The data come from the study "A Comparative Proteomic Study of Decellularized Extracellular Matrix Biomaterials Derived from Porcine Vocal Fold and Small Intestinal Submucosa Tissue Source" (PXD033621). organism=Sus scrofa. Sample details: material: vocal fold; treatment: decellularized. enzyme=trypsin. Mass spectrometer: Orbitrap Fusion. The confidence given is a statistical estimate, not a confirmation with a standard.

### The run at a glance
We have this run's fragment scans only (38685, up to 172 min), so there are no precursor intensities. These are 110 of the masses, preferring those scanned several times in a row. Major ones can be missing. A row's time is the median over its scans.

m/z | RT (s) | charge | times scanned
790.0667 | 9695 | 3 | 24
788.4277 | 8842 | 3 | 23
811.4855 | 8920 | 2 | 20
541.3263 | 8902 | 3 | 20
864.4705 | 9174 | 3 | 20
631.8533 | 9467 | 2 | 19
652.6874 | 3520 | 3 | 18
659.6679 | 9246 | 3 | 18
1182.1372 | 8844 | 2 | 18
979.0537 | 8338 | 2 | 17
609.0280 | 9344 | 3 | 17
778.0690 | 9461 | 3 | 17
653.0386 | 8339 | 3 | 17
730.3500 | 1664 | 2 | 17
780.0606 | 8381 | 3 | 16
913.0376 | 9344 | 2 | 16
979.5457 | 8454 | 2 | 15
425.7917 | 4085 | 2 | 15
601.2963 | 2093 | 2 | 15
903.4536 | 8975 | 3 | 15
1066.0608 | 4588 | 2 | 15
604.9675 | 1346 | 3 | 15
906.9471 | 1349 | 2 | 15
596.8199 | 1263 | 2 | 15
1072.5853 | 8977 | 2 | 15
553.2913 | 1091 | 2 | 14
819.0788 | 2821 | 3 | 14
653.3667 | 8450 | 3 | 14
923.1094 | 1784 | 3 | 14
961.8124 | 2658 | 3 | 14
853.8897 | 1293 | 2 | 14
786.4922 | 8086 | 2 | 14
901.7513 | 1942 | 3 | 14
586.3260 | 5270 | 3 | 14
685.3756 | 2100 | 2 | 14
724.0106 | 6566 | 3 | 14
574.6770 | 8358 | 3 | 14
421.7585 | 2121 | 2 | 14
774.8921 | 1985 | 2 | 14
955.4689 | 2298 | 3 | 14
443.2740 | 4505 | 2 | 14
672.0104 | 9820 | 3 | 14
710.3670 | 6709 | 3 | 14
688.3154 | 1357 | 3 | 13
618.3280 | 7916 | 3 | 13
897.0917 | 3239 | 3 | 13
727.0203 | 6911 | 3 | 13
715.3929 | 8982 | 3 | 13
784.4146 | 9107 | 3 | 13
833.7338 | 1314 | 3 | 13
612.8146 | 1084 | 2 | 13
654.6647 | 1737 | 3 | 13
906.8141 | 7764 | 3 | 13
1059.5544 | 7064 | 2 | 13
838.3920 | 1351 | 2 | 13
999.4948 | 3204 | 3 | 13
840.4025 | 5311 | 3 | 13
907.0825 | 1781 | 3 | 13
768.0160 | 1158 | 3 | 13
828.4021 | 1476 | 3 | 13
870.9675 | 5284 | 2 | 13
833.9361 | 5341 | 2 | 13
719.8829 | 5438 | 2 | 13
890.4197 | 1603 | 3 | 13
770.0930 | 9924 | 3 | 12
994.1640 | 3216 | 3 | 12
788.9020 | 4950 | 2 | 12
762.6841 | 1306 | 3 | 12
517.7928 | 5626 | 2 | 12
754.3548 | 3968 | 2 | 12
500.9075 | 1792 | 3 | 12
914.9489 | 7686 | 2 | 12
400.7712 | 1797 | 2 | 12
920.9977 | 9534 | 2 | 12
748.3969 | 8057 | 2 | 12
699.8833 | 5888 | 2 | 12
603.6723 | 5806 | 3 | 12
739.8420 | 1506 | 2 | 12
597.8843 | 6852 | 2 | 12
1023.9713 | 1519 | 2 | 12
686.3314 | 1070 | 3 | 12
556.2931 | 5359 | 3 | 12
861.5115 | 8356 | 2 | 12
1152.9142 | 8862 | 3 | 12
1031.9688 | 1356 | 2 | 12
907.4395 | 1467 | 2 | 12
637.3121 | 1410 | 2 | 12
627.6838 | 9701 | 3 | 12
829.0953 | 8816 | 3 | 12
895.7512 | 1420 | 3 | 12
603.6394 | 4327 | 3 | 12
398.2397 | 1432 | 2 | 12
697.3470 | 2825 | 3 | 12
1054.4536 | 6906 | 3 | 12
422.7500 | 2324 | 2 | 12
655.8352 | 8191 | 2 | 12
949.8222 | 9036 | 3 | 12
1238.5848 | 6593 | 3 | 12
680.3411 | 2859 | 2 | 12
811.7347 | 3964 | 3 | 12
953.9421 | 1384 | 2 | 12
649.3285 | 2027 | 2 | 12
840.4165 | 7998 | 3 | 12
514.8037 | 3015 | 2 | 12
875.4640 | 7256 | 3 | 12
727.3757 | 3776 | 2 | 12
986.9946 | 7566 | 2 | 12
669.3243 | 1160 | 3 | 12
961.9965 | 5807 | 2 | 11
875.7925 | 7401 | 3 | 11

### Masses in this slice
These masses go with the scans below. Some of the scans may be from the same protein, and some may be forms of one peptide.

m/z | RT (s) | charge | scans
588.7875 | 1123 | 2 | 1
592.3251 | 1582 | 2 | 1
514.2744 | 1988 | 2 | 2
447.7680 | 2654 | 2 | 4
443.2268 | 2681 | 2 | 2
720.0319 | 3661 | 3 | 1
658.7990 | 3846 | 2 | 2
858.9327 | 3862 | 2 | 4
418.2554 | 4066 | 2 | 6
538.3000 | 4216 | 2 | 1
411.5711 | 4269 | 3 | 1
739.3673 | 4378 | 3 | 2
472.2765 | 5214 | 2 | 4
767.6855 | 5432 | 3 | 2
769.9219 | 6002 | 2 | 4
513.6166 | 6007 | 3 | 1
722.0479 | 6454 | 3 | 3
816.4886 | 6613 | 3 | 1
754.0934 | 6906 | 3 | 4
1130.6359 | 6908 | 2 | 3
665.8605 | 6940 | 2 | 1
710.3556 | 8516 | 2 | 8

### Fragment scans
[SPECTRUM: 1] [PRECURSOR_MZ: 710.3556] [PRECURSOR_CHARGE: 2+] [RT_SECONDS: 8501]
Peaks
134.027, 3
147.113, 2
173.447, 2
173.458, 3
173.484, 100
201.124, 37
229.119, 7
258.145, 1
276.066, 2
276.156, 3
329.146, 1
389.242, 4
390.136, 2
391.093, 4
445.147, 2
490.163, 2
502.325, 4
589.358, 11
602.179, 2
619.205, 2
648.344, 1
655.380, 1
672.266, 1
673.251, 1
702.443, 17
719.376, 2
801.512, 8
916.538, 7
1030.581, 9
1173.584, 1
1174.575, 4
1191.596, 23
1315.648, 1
Call: DIC(+58.01)NDVLSLLEK
Confidence in the match: very strong, 99%
Fragment matches: 147.113 y1+; 201.124 a2+; 229.119 b2+; 258.145 y2-H2O+; 276.066 int(C(+58.01)N); 276.156 y2+; 329.146 int(NDV); 389.242 y3+; 390.136 b3+; 391.093 int(C(+58.01)ND); 490.163 int(C(+58.01)NDV); 502.325 y4+; 589.358 y5+; 602.179 b5-NH3+; 619.205 b5+; 702.443 y6+; 801.512 y7+; 916.538 y8+; 1030.581 y9+; 1173.584 y10-H2O+; 1174.575 y10-NH3+; 1191.596 y10+

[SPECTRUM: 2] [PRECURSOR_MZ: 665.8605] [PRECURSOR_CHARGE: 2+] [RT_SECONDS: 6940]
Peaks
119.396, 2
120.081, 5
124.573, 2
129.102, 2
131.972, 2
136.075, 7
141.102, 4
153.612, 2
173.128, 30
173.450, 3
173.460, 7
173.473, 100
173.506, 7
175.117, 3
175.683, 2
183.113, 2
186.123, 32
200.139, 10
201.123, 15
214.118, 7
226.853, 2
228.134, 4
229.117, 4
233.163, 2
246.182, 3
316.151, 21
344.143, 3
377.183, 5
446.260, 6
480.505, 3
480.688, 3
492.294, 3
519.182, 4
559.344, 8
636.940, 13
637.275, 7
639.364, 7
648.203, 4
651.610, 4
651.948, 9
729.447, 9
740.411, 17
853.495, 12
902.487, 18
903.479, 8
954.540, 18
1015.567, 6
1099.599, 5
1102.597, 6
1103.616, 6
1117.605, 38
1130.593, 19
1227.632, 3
Call: NVYTLTFFLGR
Confidence in the match: very strong, 99%
Fragment matches: 120.081 F immonium; 136.075 Y immonium; 175.117 y1+; 186.123 a2+; 214.118 b2+; 377.183 b3+; 492.294 y4+; 639.364 y5+; 740.411 y6+; 853.495 y7+; 954.540 y8+; 1117.605 y9+

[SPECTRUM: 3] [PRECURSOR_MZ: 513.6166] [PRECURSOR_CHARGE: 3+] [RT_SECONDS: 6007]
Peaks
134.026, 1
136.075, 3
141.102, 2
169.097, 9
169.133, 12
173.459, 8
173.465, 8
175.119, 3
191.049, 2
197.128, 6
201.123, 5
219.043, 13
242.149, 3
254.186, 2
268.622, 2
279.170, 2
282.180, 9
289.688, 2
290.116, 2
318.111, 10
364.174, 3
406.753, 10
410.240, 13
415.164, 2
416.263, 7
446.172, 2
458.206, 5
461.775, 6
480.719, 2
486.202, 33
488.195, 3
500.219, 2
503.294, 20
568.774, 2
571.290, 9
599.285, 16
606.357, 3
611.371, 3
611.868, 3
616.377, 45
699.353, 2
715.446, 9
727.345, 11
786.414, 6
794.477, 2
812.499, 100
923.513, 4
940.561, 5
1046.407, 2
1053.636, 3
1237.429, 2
Call: C(+58.01)GVPAIQPVLSGLAR
Confidence in the match: very strong, 99%
Fragment matches: 134.026 a1+; 141.102 int(PA-CO); 169.097 int(PA); 169.133 int(VP-CO); 175.119 y1+; 191.049 a2+; 197.128 int(VP); 201.123 int(LS); 219.043 b2+; 242.149 int(IQ); 282.180 int(PAI); 290.116 a3+; 318.111 b3+; 406.753 y8++; 410.240 int(PAIQ); 415.164 b4+; 416.263 y4+; 458.206 a5+; 461.775 y9-H2O++; 486.202 b5+; 503.294 y5+; 571.290 a6+; 599.285 b6+; 606.357 int(PAIQPV); 611.371 y12++; 611.868 y12++ isotope; 616.377 y6+; 699.353 a7+; 715.446 y7+; 727.345 b7+; 812.499 y8+; 940.561 y9+; 1053.636 y10+

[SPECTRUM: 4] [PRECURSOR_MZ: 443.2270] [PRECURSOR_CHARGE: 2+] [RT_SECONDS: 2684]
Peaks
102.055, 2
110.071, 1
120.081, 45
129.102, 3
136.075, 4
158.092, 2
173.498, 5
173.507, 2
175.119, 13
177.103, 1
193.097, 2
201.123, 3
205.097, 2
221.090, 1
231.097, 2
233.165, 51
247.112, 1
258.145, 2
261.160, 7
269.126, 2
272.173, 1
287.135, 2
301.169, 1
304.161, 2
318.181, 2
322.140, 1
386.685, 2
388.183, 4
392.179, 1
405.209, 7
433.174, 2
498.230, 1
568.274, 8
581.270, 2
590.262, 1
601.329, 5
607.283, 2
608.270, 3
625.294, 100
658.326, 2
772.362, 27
Call: LFGYTER
Confidence in the match: very strong, 99%
Fragment matches: 102.055 E immonium; 120.081 F immonium; 136.075 Y immonium; 158.092 y1-NH3+; 175.119 y1+; 177.103 int(FG-CO); 193.097 int(GY-CO); 205.097 int(FG); 221.090 int(GY); 231.097 int(TE); 233.165 a2+; 261.160 b2+; 287.135 y2-NH3+; 304.161 y2+; 318.181 b3+; 322.140 int(GYT); 386.685 y6++; 388.183 y3-NH3+; 405.209 y3+; 568.274 y4+; 607.283 y5-H2O+; 608.270 y5-NH3+; 625.294 y5+; 772.362 y6+

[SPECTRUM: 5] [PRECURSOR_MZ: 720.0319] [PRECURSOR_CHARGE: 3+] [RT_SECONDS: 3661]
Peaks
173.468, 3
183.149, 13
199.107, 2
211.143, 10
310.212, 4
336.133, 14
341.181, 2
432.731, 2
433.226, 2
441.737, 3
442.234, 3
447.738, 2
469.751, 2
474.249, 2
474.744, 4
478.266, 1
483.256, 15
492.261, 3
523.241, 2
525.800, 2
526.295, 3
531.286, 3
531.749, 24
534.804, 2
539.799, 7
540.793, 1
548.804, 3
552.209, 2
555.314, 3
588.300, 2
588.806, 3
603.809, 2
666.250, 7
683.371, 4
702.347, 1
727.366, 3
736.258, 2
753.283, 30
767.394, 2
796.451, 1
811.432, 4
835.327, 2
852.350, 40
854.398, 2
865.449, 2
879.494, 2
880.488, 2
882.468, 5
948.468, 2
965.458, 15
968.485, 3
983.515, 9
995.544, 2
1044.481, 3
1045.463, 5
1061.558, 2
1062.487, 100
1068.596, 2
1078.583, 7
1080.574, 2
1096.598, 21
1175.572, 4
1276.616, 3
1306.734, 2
Call: TPDKLQQATLPIVSNTDC(+58.01)R
Confidence in the match: very strong, 99%
Fragment matches: 183.149 int(LP-CO); 199.107 b2+; 211.143 int(LP); 310.212 int(PIV); 336.133 y2+; 341.181 int(PDK); 432.731 b8-H2O++; 433.226 b8-NH3++; 441.737 b8++; 442.234 b4+; 483.256 b9-H2O++; 492.261 b9++; 531.749 y9++; 539.799 b10-H2O++; 548.804 b10++; 552.209 y4+; 555.314 b5+; 666.250 y5+; 683.371 b6+; 736.258 y6-NH3+; 753.283 y6+; 811.432 b7+; 835.327 y7-NH3+; 852.350 y7+; 865.449 b8-NH3+; 882.468 b8+; 983.515 b9+; 1044.481 y9-H2O+; 1045.463 y9-NH3+; 1062.487 y9+; 1078.583 b10-H2O+; 1096.598 b10+; 1175.572 y10+; 1276.616 y11+; 1306.734 b12+

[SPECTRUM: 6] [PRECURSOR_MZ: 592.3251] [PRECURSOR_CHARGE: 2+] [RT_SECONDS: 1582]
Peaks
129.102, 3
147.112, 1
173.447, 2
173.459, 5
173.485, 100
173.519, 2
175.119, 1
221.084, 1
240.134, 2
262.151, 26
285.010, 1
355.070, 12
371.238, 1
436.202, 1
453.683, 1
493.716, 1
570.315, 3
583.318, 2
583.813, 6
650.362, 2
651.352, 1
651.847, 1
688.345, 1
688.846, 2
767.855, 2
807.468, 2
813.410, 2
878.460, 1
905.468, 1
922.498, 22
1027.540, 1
Call: RLTPPLEDSR
Confidence in the match: very strong, 99%
Fragment matches: 175.119 y1+; 262.151 y2+; 371.238 b3+; 583.318 precursor-H2O++; 583.813 precursor-NH3++; 807.468 b7+; 813.410 y7+; 905.468 b8-NH3+; 922.498 b8+; 1027.540 y9+

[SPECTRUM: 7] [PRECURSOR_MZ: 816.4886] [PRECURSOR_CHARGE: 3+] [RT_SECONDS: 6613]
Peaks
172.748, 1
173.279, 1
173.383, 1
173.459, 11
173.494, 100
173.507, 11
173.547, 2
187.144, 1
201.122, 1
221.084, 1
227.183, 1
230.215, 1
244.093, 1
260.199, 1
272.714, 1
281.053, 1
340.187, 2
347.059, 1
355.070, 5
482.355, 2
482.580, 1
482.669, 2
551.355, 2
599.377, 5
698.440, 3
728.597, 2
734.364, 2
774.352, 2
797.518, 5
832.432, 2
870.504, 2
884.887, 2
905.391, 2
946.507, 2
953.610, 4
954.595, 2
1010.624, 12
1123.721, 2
Call: IKPTTLQVENISIGGVVVPLELK
Confidence in the match: strong, 90%
Fragment matches: 260.199 y2+; 599.377 y5+; 698.440 y6+; 797.518 y7+; 953.610 y9+; 1010.624 y10+; 1123.721 y11+

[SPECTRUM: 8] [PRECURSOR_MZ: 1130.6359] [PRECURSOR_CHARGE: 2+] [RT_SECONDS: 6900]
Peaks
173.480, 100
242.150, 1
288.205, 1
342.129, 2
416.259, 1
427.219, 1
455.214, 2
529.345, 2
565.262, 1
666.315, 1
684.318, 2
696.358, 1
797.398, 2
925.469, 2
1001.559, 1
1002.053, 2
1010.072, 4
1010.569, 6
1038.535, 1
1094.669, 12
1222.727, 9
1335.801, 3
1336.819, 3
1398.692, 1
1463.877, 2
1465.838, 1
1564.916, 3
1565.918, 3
Call: LQPEDITQIQPQQLVLQLR
Confidence in the match: very strong, 99%
Fragment matches: 242.150 b2+; 288.205 y2+; 342.129 int(PED); 416.259 y3+; 455.214 int(PEDI); 529.345 y4+; 565.262 b5-H2O+; 684.318 int(PEDITQ); 696.358 b6+; 797.398 b7+; 925.469 b8+; 1001.559 y17-NH3++; 1002.053 y17-NH3++ isotope; 1010.072 y17++; 1010.569 y17++ isotope; 1038.535 b9+; 1094.669 y9+; 1222.727 y10+; 1335.801 y11+; 1463.877 y12+; 1564.916 y13+; 1565.918 y13+ isotope

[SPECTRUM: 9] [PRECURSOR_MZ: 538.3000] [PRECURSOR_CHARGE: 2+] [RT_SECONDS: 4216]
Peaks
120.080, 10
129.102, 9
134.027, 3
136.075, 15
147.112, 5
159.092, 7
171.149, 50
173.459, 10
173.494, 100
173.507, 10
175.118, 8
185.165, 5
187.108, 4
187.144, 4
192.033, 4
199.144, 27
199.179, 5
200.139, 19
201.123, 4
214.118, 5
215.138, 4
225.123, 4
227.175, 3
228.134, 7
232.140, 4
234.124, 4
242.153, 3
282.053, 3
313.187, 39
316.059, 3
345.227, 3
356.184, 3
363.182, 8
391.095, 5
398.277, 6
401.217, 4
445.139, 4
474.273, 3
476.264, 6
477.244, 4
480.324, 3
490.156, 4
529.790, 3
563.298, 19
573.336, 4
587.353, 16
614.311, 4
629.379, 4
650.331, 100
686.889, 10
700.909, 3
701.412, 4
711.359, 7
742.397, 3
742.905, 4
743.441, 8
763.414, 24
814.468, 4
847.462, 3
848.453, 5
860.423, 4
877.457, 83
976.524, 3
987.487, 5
Call: VVNISSIMGR
Confidence in the match: very strong, 99%
Fragment matches: 171.149 a2+; 175.118 y1+; 199.144 b2+; 200.139 int(NI-CO); 201.123 int(IS); 214.118 int(VN); 228.134 int(NI); 232.140 y2+; 313.187 b3+; 363.182 y3+; 476.264 y4+; 529.790 precursor-NH3++; 563.298 y5+; 650.331 y6+; 763.414 y7+; 860.423 y8-NH3+; 877.457 y8+; 976.524 y9+

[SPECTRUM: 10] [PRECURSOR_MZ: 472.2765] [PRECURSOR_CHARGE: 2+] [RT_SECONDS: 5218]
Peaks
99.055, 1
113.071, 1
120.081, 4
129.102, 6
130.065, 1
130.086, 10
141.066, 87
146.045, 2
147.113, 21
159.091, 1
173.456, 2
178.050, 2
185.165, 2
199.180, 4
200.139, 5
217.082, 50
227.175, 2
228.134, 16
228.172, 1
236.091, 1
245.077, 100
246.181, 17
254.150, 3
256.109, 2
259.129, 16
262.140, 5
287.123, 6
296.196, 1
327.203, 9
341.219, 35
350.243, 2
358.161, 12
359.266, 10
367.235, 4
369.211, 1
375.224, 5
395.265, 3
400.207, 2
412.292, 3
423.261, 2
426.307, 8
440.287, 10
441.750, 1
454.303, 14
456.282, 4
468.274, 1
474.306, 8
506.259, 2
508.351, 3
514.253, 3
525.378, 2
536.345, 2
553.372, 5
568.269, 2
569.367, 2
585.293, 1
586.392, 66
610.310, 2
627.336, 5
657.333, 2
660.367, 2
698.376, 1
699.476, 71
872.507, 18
Call: APSLTDLVK
Confidence in the match: moderate, 65%
Lower-ranked matches: something unlisted (very weak, 35%)
Fragment matches: 129.102 y1-H2O+; 130.086 y1-NH3+; 147.113 y1+; 228.134 a3+; 228.172 y2-H2O+; 246.181 y2+; 341.219 a4+; 359.266 y3+; 369.211 b4+; 456.282 y4-H2O+; 585.293 b6+; 698.376 b7+; 872.507 y8+

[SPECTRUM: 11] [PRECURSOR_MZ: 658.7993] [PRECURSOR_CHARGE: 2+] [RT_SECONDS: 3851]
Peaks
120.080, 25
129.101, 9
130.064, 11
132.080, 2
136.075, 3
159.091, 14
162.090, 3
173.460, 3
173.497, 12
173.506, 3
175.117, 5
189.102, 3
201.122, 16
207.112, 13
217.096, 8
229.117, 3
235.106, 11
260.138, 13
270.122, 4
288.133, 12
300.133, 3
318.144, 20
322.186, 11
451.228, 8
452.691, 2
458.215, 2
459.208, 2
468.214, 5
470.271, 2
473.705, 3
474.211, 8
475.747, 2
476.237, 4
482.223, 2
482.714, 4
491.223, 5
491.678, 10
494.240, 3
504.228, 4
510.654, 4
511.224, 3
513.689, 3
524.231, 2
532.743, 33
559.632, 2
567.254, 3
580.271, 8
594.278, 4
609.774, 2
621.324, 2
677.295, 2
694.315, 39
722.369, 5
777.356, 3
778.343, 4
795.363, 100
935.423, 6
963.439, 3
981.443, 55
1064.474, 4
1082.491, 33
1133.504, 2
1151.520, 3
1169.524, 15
Call: FSTWTNEEFR
Confidence in the match: very strong, 99%
Fragment matches: 120.080 F immonium; 159.091 W immonium; 175.117 y1+; 207.112 a2+; 217.096 b2-H2O+; 235.106 b2+; 260.138 int(TW-CO); 270.122 int(TW-H2O); 288.133 int(TW); 318.144 b3-H2O+; 322.186 y2+; 451.228 y3+; 482.223 y7-H2O++; 482.714 y7-NH3++; 491.223 y7++; 504.228 b4-H2O+; 532.743 y8-H2O++; 580.271 y4+; 677.295 y5-NH3+; 694.315 y5+; 777.356 y6-H2O+; 778.343 y6-NH3+; 795.363 y6+; 963.439 y7-H2O+; 981.443 y7+; 1064.474 y8-H2O+; 1082.491 y8+; 1151.520 y9-H2O+; 1169.524 y9+

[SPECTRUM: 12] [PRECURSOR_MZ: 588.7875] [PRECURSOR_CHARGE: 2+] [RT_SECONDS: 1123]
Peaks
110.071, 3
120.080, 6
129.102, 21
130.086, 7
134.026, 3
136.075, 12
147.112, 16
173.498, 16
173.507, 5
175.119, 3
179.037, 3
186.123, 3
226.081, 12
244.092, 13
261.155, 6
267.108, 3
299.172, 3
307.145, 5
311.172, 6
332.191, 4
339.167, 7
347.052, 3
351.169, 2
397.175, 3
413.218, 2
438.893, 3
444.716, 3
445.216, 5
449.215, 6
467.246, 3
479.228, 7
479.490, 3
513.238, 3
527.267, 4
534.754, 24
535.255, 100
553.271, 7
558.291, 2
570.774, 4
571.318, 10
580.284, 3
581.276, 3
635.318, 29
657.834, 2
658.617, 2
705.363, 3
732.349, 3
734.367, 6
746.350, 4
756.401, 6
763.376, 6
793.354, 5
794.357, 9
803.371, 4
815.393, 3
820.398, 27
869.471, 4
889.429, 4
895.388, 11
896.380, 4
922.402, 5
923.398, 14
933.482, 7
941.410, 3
Call: ENLGQGVM(+15.99)ANK
Confidence in the match: very strong, 99%
Fragment matches: 129.102 y1-H2O+; 130.086 y1-NH3+; 147.112 y1+; 226.081 b2-H2O+; 244.092 b2+; 261.155 y2+; 299.172 int(LGQ); 332.191 y3+; 339.167 b3-H2O+; 397.175 b4-NH3+; 467.246 y9++; 479.228 y4+; 571.318 y6-CH4SO+; 635.318 y6+; 746.350 y7-NH3+; 756.401 y8-CH4SO+; 763.376 y7+; 803.371 y8-NH3+; 820.398 y8+; 933.482 y9+

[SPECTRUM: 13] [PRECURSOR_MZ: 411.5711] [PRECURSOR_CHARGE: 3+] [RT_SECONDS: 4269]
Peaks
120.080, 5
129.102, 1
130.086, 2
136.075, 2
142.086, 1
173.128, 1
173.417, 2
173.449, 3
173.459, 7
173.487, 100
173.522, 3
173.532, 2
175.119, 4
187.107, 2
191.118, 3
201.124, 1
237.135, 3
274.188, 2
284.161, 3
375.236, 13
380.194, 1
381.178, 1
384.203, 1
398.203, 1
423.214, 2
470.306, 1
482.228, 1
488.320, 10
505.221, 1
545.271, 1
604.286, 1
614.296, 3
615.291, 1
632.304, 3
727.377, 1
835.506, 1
Call: NPK(+58.01)FSILTVR
Confidence in the match: moderate, 70%
Lower-ranked matches: something unlisted (very weak, 30%)
Fragment matches: 120.080 F immonium; 175.119 y1+; 274.188 y2+; 375.236 y3+; 380.194 b3-H2O+; 381.178 b3-NH3+; 398.203 b3+; 470.306 y4-H2O+; 488.320 y4+; 545.271 b4+; 614.296 b5-H2O+; 632.304 b5+; 727.377 b6-H2O+; 835.506 y7+

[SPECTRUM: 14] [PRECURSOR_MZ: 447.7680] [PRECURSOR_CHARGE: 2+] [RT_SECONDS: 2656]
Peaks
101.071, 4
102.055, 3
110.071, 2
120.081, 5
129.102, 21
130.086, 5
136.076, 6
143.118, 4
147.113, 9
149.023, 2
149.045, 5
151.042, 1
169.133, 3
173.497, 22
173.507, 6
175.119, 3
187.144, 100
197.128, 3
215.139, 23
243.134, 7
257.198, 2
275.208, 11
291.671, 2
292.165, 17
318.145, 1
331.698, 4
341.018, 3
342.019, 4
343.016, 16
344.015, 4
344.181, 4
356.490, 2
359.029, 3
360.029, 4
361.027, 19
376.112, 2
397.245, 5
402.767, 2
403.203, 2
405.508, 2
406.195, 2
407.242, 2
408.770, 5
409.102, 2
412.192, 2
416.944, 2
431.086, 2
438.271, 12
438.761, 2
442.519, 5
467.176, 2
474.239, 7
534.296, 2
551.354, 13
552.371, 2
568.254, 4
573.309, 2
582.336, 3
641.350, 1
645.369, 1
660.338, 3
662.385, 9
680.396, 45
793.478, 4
Call: TLEYIKK
Confidence in the match: strong, 95%
Fragment matches: 102.055 E immonium; 129.102 y1-H2O+; 130.086 y1-NH3+; 136.076 Y immonium; 147.113 y1+; 187.144 a2+; 197.128 b2-H2O+; 215.139 b2+; 243.134 int(LE); 257.198 y2-H2O+; 275.208 y2+; 331.698 y5-H2O++; 344.181 b3+; 397.245 y6++; 406.195 int(LEY); 438.761 precursor-H2O++; 534.296 int(EYIK); 551.354 y4+; 662.385 y5-H2O+; 680.396 y5+; 793.478 y6+

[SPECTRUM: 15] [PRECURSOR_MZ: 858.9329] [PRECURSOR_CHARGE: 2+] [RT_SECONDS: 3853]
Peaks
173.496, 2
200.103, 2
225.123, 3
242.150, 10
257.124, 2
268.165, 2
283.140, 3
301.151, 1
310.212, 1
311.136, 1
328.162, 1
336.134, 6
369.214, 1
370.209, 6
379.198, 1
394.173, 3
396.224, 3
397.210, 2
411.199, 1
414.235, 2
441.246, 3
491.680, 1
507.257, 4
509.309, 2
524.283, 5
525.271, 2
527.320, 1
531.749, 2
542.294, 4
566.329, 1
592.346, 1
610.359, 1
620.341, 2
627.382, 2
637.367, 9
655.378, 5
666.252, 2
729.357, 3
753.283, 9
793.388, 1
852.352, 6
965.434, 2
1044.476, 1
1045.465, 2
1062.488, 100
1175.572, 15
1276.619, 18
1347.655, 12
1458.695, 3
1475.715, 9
Relative to scan 5, this peptide measures about 441.22 Da lighter. Recurring here: scan 5's y2+, y5+, y6+, y7+, y9+, y9++, y10+ and y11+. Shifted by that mass: that scan's b6+ to 242.150 (b2+ here), b7+ to 370.209 (b3+ here), b8+ to 441.246 (b4+ here), b9+ to 542.294 (b5+ here), b10+ to 655.378 (b6+ here).
Call: LQQATLPIVSNTDC(+58.01)R
Confidence in the match: very strong, 99%
Fragment matches: 200.103 int(QA); 225.123 b2-NH3+; 242.150 b2+; 257.124 int(QQ); 283.140 int(QAT-H2O); 301.151 int(QAT); 310.212 int(PIV); 328.162 int(QQA); 336.134 y2+; 370.209 b3+; 414.235 int(QATL); 441.246 b4+; 524.283 b5-H2O+; 525.271 b5-NH3+; 531.749 y9++; 542.294 b5+; 627.382 a6+; 637.367 b6-H2O+; 655.378 b6+; 666.252 y5+; 729.357 y13-H2O++; 753.283 y6+; 793.388 y14-H2O++; 852.352 y7+; 965.434 y8+; 1044.476 y9-H2O+; 1045.465 y9-NH3+; 1062.488 y9+; 1175.572 y10+; 1276.619 y11+; 1347.655 y12+; 1458.695 y13-NH3+; 1475.715 y13+

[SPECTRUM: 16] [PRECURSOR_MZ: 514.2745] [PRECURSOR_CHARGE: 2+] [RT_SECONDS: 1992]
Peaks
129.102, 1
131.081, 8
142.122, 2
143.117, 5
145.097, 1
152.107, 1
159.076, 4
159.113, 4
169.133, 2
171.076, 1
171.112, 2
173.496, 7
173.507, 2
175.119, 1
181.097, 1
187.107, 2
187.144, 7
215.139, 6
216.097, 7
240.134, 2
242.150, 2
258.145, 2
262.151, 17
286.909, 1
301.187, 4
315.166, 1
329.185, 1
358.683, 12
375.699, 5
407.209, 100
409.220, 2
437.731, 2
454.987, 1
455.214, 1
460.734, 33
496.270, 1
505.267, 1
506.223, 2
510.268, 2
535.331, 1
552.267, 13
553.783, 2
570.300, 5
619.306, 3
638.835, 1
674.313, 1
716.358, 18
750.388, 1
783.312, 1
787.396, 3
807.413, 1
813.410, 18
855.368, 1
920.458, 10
Compared with scan 6, this peptide measures about 156.10 Da lighter. Recurring here: that scan's y1+, y2+ and y7+. Moved by the same mass: that scan's b3+ to 215.139 (b2+ here).
Call: LTPPLEDSR
Confidence in the match: very strong, 99%
Fragment matches: 175.119 y1+; 187.144 a2+; 215.139 b2+; 262.151 y2+; 358.683 y6++; 407.209 y7++; 455.214 int(PLED); 505.267 precursor-H2O++; 506.223 y4+; 552.267 int(PPLED); 619.306 y5+; 716.358 y6+; 813.410 y7+

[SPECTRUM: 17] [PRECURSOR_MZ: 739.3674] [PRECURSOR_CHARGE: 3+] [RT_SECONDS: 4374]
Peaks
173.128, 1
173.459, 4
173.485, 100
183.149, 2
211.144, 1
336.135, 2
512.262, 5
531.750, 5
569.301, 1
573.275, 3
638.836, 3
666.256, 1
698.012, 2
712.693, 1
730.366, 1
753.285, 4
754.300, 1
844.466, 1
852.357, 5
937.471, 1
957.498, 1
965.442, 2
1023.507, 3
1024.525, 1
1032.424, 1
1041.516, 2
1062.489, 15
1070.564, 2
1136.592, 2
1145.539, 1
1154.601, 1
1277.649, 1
Call: TPDK(+58.01)LQQATLPIVSNTDC(+58.01)R
Confidence in the match: very weak, 35%
Lower-ranked matches: something unlisted (moderate, 65%)
Fragment matches: 336.135 y2+; 512.262 b9-H2O++; 531.750 y9++; 569.301 b10-NH3++; 666.256 y5+; 753.285 y6+; 852.357 y7+; 965.442 y8+; 1023.507 b9-H2O+; 1041.516 b9+; 1062.489 y9+; 1136.592 b10-H2O+; 1154.601 b10+

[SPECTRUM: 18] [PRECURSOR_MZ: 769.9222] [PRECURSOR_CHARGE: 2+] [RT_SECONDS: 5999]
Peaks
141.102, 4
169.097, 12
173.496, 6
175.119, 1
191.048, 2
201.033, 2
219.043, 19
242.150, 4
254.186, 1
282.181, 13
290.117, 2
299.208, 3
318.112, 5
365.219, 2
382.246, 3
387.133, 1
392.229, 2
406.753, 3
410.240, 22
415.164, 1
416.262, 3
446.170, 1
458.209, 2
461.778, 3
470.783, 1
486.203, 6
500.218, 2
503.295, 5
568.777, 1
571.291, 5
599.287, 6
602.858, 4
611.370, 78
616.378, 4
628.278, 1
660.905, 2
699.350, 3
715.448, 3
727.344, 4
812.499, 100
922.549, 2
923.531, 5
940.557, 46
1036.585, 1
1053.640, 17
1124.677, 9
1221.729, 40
The same neutral mass as scan 3, at another charge and at about the same time. The peaks in common include that scan's y5+, y6+, y7+, y8+, y8++, y9+, y10+ and y12++.
Call: C(+58.01)GVPAIQPVLSGLAR
Confidence in the match: very strong, 99%
Fragment matches: 141.102 int(PA-CO); 169.097 int(PA); 175.119 y1+; 191.048 a2+; 201.033 b2-H2O+; 219.043 b2+; 242.150 int(IQ); 282.181 int(PAI); 290.117 a3+; 318.112 b3+; 406.753 y8++; 410.240 int(PAIQ); 415.164 b4+; 416.262 y4+; 458.209 a5+; 461.778 y9-H2O++; 470.783 y9++; 486.203 b5+; 503.295 y5+; 571.291 a6+; 599.287 b6+; 602.858 y12-NH3++; 611.370 y12++; 616.378 y6+; 660.905 y13++; 699.350 a7+; 715.448 y7+; 727.344 b7+; 812.499 y8+; 922.549 y9-H2O+; 923.531 y9-NH3+; 940.557 y9+; 1053.640 y10+; 1124.677 y11+; 1221.729 y12+

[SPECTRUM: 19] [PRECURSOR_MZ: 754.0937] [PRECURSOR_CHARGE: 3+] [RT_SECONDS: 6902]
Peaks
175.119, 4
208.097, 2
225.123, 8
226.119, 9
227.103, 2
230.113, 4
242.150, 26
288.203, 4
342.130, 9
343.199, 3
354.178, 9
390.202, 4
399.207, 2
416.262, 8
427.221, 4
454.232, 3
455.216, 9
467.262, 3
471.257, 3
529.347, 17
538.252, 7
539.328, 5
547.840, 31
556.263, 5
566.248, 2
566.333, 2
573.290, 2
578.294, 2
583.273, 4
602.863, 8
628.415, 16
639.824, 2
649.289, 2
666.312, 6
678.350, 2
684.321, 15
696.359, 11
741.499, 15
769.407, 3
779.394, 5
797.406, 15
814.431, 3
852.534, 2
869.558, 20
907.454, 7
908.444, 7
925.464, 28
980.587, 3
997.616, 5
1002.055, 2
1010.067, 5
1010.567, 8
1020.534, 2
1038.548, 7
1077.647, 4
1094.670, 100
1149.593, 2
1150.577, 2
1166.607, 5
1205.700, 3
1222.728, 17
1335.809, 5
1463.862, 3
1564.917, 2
Same neutral mass as scan 8, at another charge and at about the same time. Recurring here: scan 8's y3+, y4+, y9+, y10+, y11+, y12+, y13+ and y17++.
Call: LQPEDITQIQPQQLVLQLR
Confidence in the match: very strong, 99%
Fragment matches: 175.119 y1+; 225.123 b2-NH3+; 226.119 int(QP); 227.103 int(PE); 230.113 int(TQ); 242.150 b2+; 288.203 y2+; 342.130 int(PED); 343.199 int(ITQ); 354.178 int(QPQ); 416.262 y3+; 455.216 int(PEDI); 467.262 int(QIQP); 471.257 int(TQIQ); 529.347 y4+; 539.328 y9-NH3++; 547.840 y9++; 556.263 int(PEDIT); 566.248 b5-NH3+; 566.333 int(PQQLV); 583.273 b5+; 628.415 y5+; 678.350 b6-H2O+; 684.321 int(PEDITQ); 696.359 b6+; 741.499 y6+; 769.407 a7+; 779.394 b7-H2O+; 797.406 b7+; 852.534 y7-NH3+; 869.558 y7+; 907.454 b8-H2O+; 908.444 b8-NH3+; 925.464 b8+; 980.587 y8-NH3+; 997.616 y8+; 1010.067 y17++; 1010.567 y17++ isotope; 1020.534 b9-H2O+; 1038.548 b9+; 1077.647 y9-NH3+; 1094.670 y9+; 1166.607 b10+; 1205.700 y10-NH3+; 1222.728 y10+; 1335.809 y11+; 1463.862 y12+; 1564.917 y13+

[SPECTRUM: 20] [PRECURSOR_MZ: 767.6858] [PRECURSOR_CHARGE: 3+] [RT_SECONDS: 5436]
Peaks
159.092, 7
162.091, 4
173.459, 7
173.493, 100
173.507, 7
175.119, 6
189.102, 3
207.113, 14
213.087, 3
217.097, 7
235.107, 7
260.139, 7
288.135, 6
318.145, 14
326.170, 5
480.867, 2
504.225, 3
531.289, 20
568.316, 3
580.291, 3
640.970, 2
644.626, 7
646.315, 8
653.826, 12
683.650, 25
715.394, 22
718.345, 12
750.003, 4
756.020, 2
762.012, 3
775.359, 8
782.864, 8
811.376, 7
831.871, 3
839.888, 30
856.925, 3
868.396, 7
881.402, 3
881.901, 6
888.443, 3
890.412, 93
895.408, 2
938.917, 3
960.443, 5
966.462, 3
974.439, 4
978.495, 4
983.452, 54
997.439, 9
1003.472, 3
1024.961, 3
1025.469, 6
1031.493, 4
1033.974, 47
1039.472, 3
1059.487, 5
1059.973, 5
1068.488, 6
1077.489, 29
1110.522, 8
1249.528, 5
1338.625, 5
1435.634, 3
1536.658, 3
Relative to scan 11, the neutral mass is about 984.45 Da heavier. Shared peaks include that scan's b2+ and y1+. Shifted by that mass, divided by the ion's charge: scan 11's y7++ to 983.452 (y16++ here).
Call: FSTWTNEEFRDLEDGGLER
Confidence in the match: very strong, 99%
Fragment matches: 159.092 W immonium; 175.119 y1+; 207.113 a2+; 217.097 b2-H2O+; 235.107 b2+; 260.139 int(TW-CO); 288.135 int(TW); 318.145 b3-H2O+; 504.225 b4-H2O+; 531.289 y5+; 580.291 y10++; 646.315 y6+; 653.826 y11++; 718.345 y12++; 762.012 precursor-NH3+++; 775.359 y7+; 782.864 y13++; 839.888 y14++; 881.402 y15-H2O++; 881.901 y15-NH3++; 888.443 y8+; 890.412 y15++; 974.439 y16-H2O++; 983.452 y16++; 1003.472 y9+; 1024.961 y17-H2O++; 1025.469 y17-NH3++; 1033.974 y17++; 1068.488 y18-H2O++; 1077.489 y18++

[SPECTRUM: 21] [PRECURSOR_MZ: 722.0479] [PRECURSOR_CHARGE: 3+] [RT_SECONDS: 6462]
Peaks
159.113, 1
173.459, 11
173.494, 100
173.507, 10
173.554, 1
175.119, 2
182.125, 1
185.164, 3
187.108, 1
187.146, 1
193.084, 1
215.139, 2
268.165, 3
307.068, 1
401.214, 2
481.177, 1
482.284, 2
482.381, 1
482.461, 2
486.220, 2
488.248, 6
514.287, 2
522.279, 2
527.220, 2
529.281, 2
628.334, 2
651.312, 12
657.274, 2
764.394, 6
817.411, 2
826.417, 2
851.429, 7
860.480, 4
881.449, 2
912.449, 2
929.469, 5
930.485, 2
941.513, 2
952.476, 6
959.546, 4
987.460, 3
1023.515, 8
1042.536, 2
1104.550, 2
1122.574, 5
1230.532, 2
Call: VSVVEPGNFIVATSLYSPER
Confidence in the match: very strong, 99%
Fragment matches: 159.113 a2+; 175.119 y1+; 187.108 b2+; 268.165 b3-H2O+; 401.214 y3+; 488.248 y4+; 514.287 b5+; 529.281 int(PGNFI); 651.312 y5+; 764.394 y6+; 817.411 y15-NH3++; 851.429 y7+; 881.449 y16-H2O++; 912.449 b9-NH3+; 929.469 b9+; 952.476 y8+; 1023.515 y9+; 1122.574 y10+

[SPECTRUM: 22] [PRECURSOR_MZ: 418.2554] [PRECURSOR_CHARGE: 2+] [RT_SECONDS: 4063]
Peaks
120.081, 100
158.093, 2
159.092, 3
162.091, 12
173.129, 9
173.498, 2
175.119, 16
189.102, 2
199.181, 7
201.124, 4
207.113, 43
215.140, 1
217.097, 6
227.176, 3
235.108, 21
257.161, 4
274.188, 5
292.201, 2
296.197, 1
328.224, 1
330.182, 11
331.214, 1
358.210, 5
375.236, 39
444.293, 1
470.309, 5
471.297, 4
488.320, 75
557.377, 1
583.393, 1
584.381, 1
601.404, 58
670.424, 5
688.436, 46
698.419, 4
Call: FSILTVR
Confidence in the match: strong, 85%
Lower-ranked matches: FSLLTVR (very weak, 10%)
The sequence fits with Ile and with Leu.
Fragment matches under the best match: 120.081 F immonium; 158.093 y1-NH3+; 173.129 int(SI-CO); 175.119 y1+; 199.181 int(IL-CO); 201.124 int(SI); 207.113 a2+; 215.140 int(LT); 217.097 b2-H2O+; 227.176 int(IL); 235.108 b2+; 257.161 y2-NH3+; 274.188 y2+; 292.201 y5-H2O++; 328.224 int(ILT); 330.182 b3-H2O+; 358.210 y3-NH3+; 375.236 y3+; 470.309 y4-H2O+; 471.297 y4-NH3+; 488.320 y4+; 583.393 y5-H2O+; 584.381 y5-NH3+; 601.404 y5+; 670.424 y6-H2O+; 688.436 y6+

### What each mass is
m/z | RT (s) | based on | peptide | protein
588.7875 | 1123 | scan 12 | ENLGQGVM(+15.99)ANK | EPHX1
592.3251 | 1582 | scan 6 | RLTPPLEDSR | EPHX1
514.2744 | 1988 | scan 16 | LTPPLEDSR | EPHX1
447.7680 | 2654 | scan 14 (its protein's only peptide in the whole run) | TLEYIKK | VPS35 endosomal protein-sorting factor-like (A0A8D1KMF7) (rests on one peptide)
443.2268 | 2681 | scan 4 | LFGYTER | EPHX1
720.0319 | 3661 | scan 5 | TPDKLQQATLPIVSNTDC(+58.01)R | Chymotrypsinogen B (P00767) of Bos taurus, a contaminant
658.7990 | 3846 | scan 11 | FSTWTNEEFR | EPHX1
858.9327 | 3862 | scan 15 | LQQATLPIVSNTDC(+58.01)R | Chymotrypsinogen B (P00767) of Bos taurus, a contaminant
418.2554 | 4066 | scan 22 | FSILTVR | Chymotrypsinogen B (P00767) of Bos taurus, a contaminant
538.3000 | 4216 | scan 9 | VVNISSIMGR | BDH1
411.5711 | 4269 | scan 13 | NPK(+58.01)FSILTVR (uncertain) | Chymotrypsinogen B (P00767) of Bos taurus, a contaminant, if the peptide is right
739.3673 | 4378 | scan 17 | TPDK(+58.01)LQQATLPIVSNTDC(+58.01)R (only a guess) | Chymotrypsinogen B (P00767) of Bos taurus, a contaminant, if the peptide is right
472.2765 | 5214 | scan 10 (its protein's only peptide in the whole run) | APSLTDLVK (uncertain) | ZNF609, if the peptide is right (rests on one peptide)
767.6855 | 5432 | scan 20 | FSTWTNEEFRDLEDGGLER | EPHX1
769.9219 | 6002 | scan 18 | C(+58.01)GVPAIQPVLSGLAR | Chymotrypsinogen B (P00767) of Bos taurus, a contaminant
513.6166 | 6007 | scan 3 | C(+58.01)GVPAIQPVLSGLAR | Chymotrypsinogen B (P00767) of Bos taurus, a contaminant
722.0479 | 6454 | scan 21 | VSVVEPGNFIVATSLYSPER | BDH1
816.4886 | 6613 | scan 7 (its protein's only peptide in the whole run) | IKPTTLQVENISIGGVVVPLELK | CNRIP1 (rests on one peptide)
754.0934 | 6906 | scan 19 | LQPEDITQIQPQQLVLQLR | ITGB1
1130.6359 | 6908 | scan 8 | LQPEDITQIQPQQLVLQLR | ITGB1
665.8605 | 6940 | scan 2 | NVYTLTFFLGR | EPHX1
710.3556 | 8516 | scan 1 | DIC(+58.01)NDVLSLLEK | YWHAZ

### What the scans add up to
- Scans 2, 4, 6, 11, 12, 16 and 20: 7 peptides of Epoxide hydrolase 1 (EPHX1, P79381). These scans cover residues 71-80, 256-266, 271-277, 328-346 and 375-385 of its 454 residues.
- Scans 3, 5, 15, 18 and 22: 4 peptides of Chymotrypsinogen B (P00767, Bos taurus), a common contaminant. These scans cover residues 1-15, 94-100 and 151-169 of its 245 residues. Scans 13 and 17 may belong here too.
- Scans 9 and 21: 2 peptides of D-beta-hydroxybutyrate dehydrogenase, mitochondrial (BDH1, A0A8D1QNX0). These scans cover residues 214-223 and 257-276 of its 367 residues.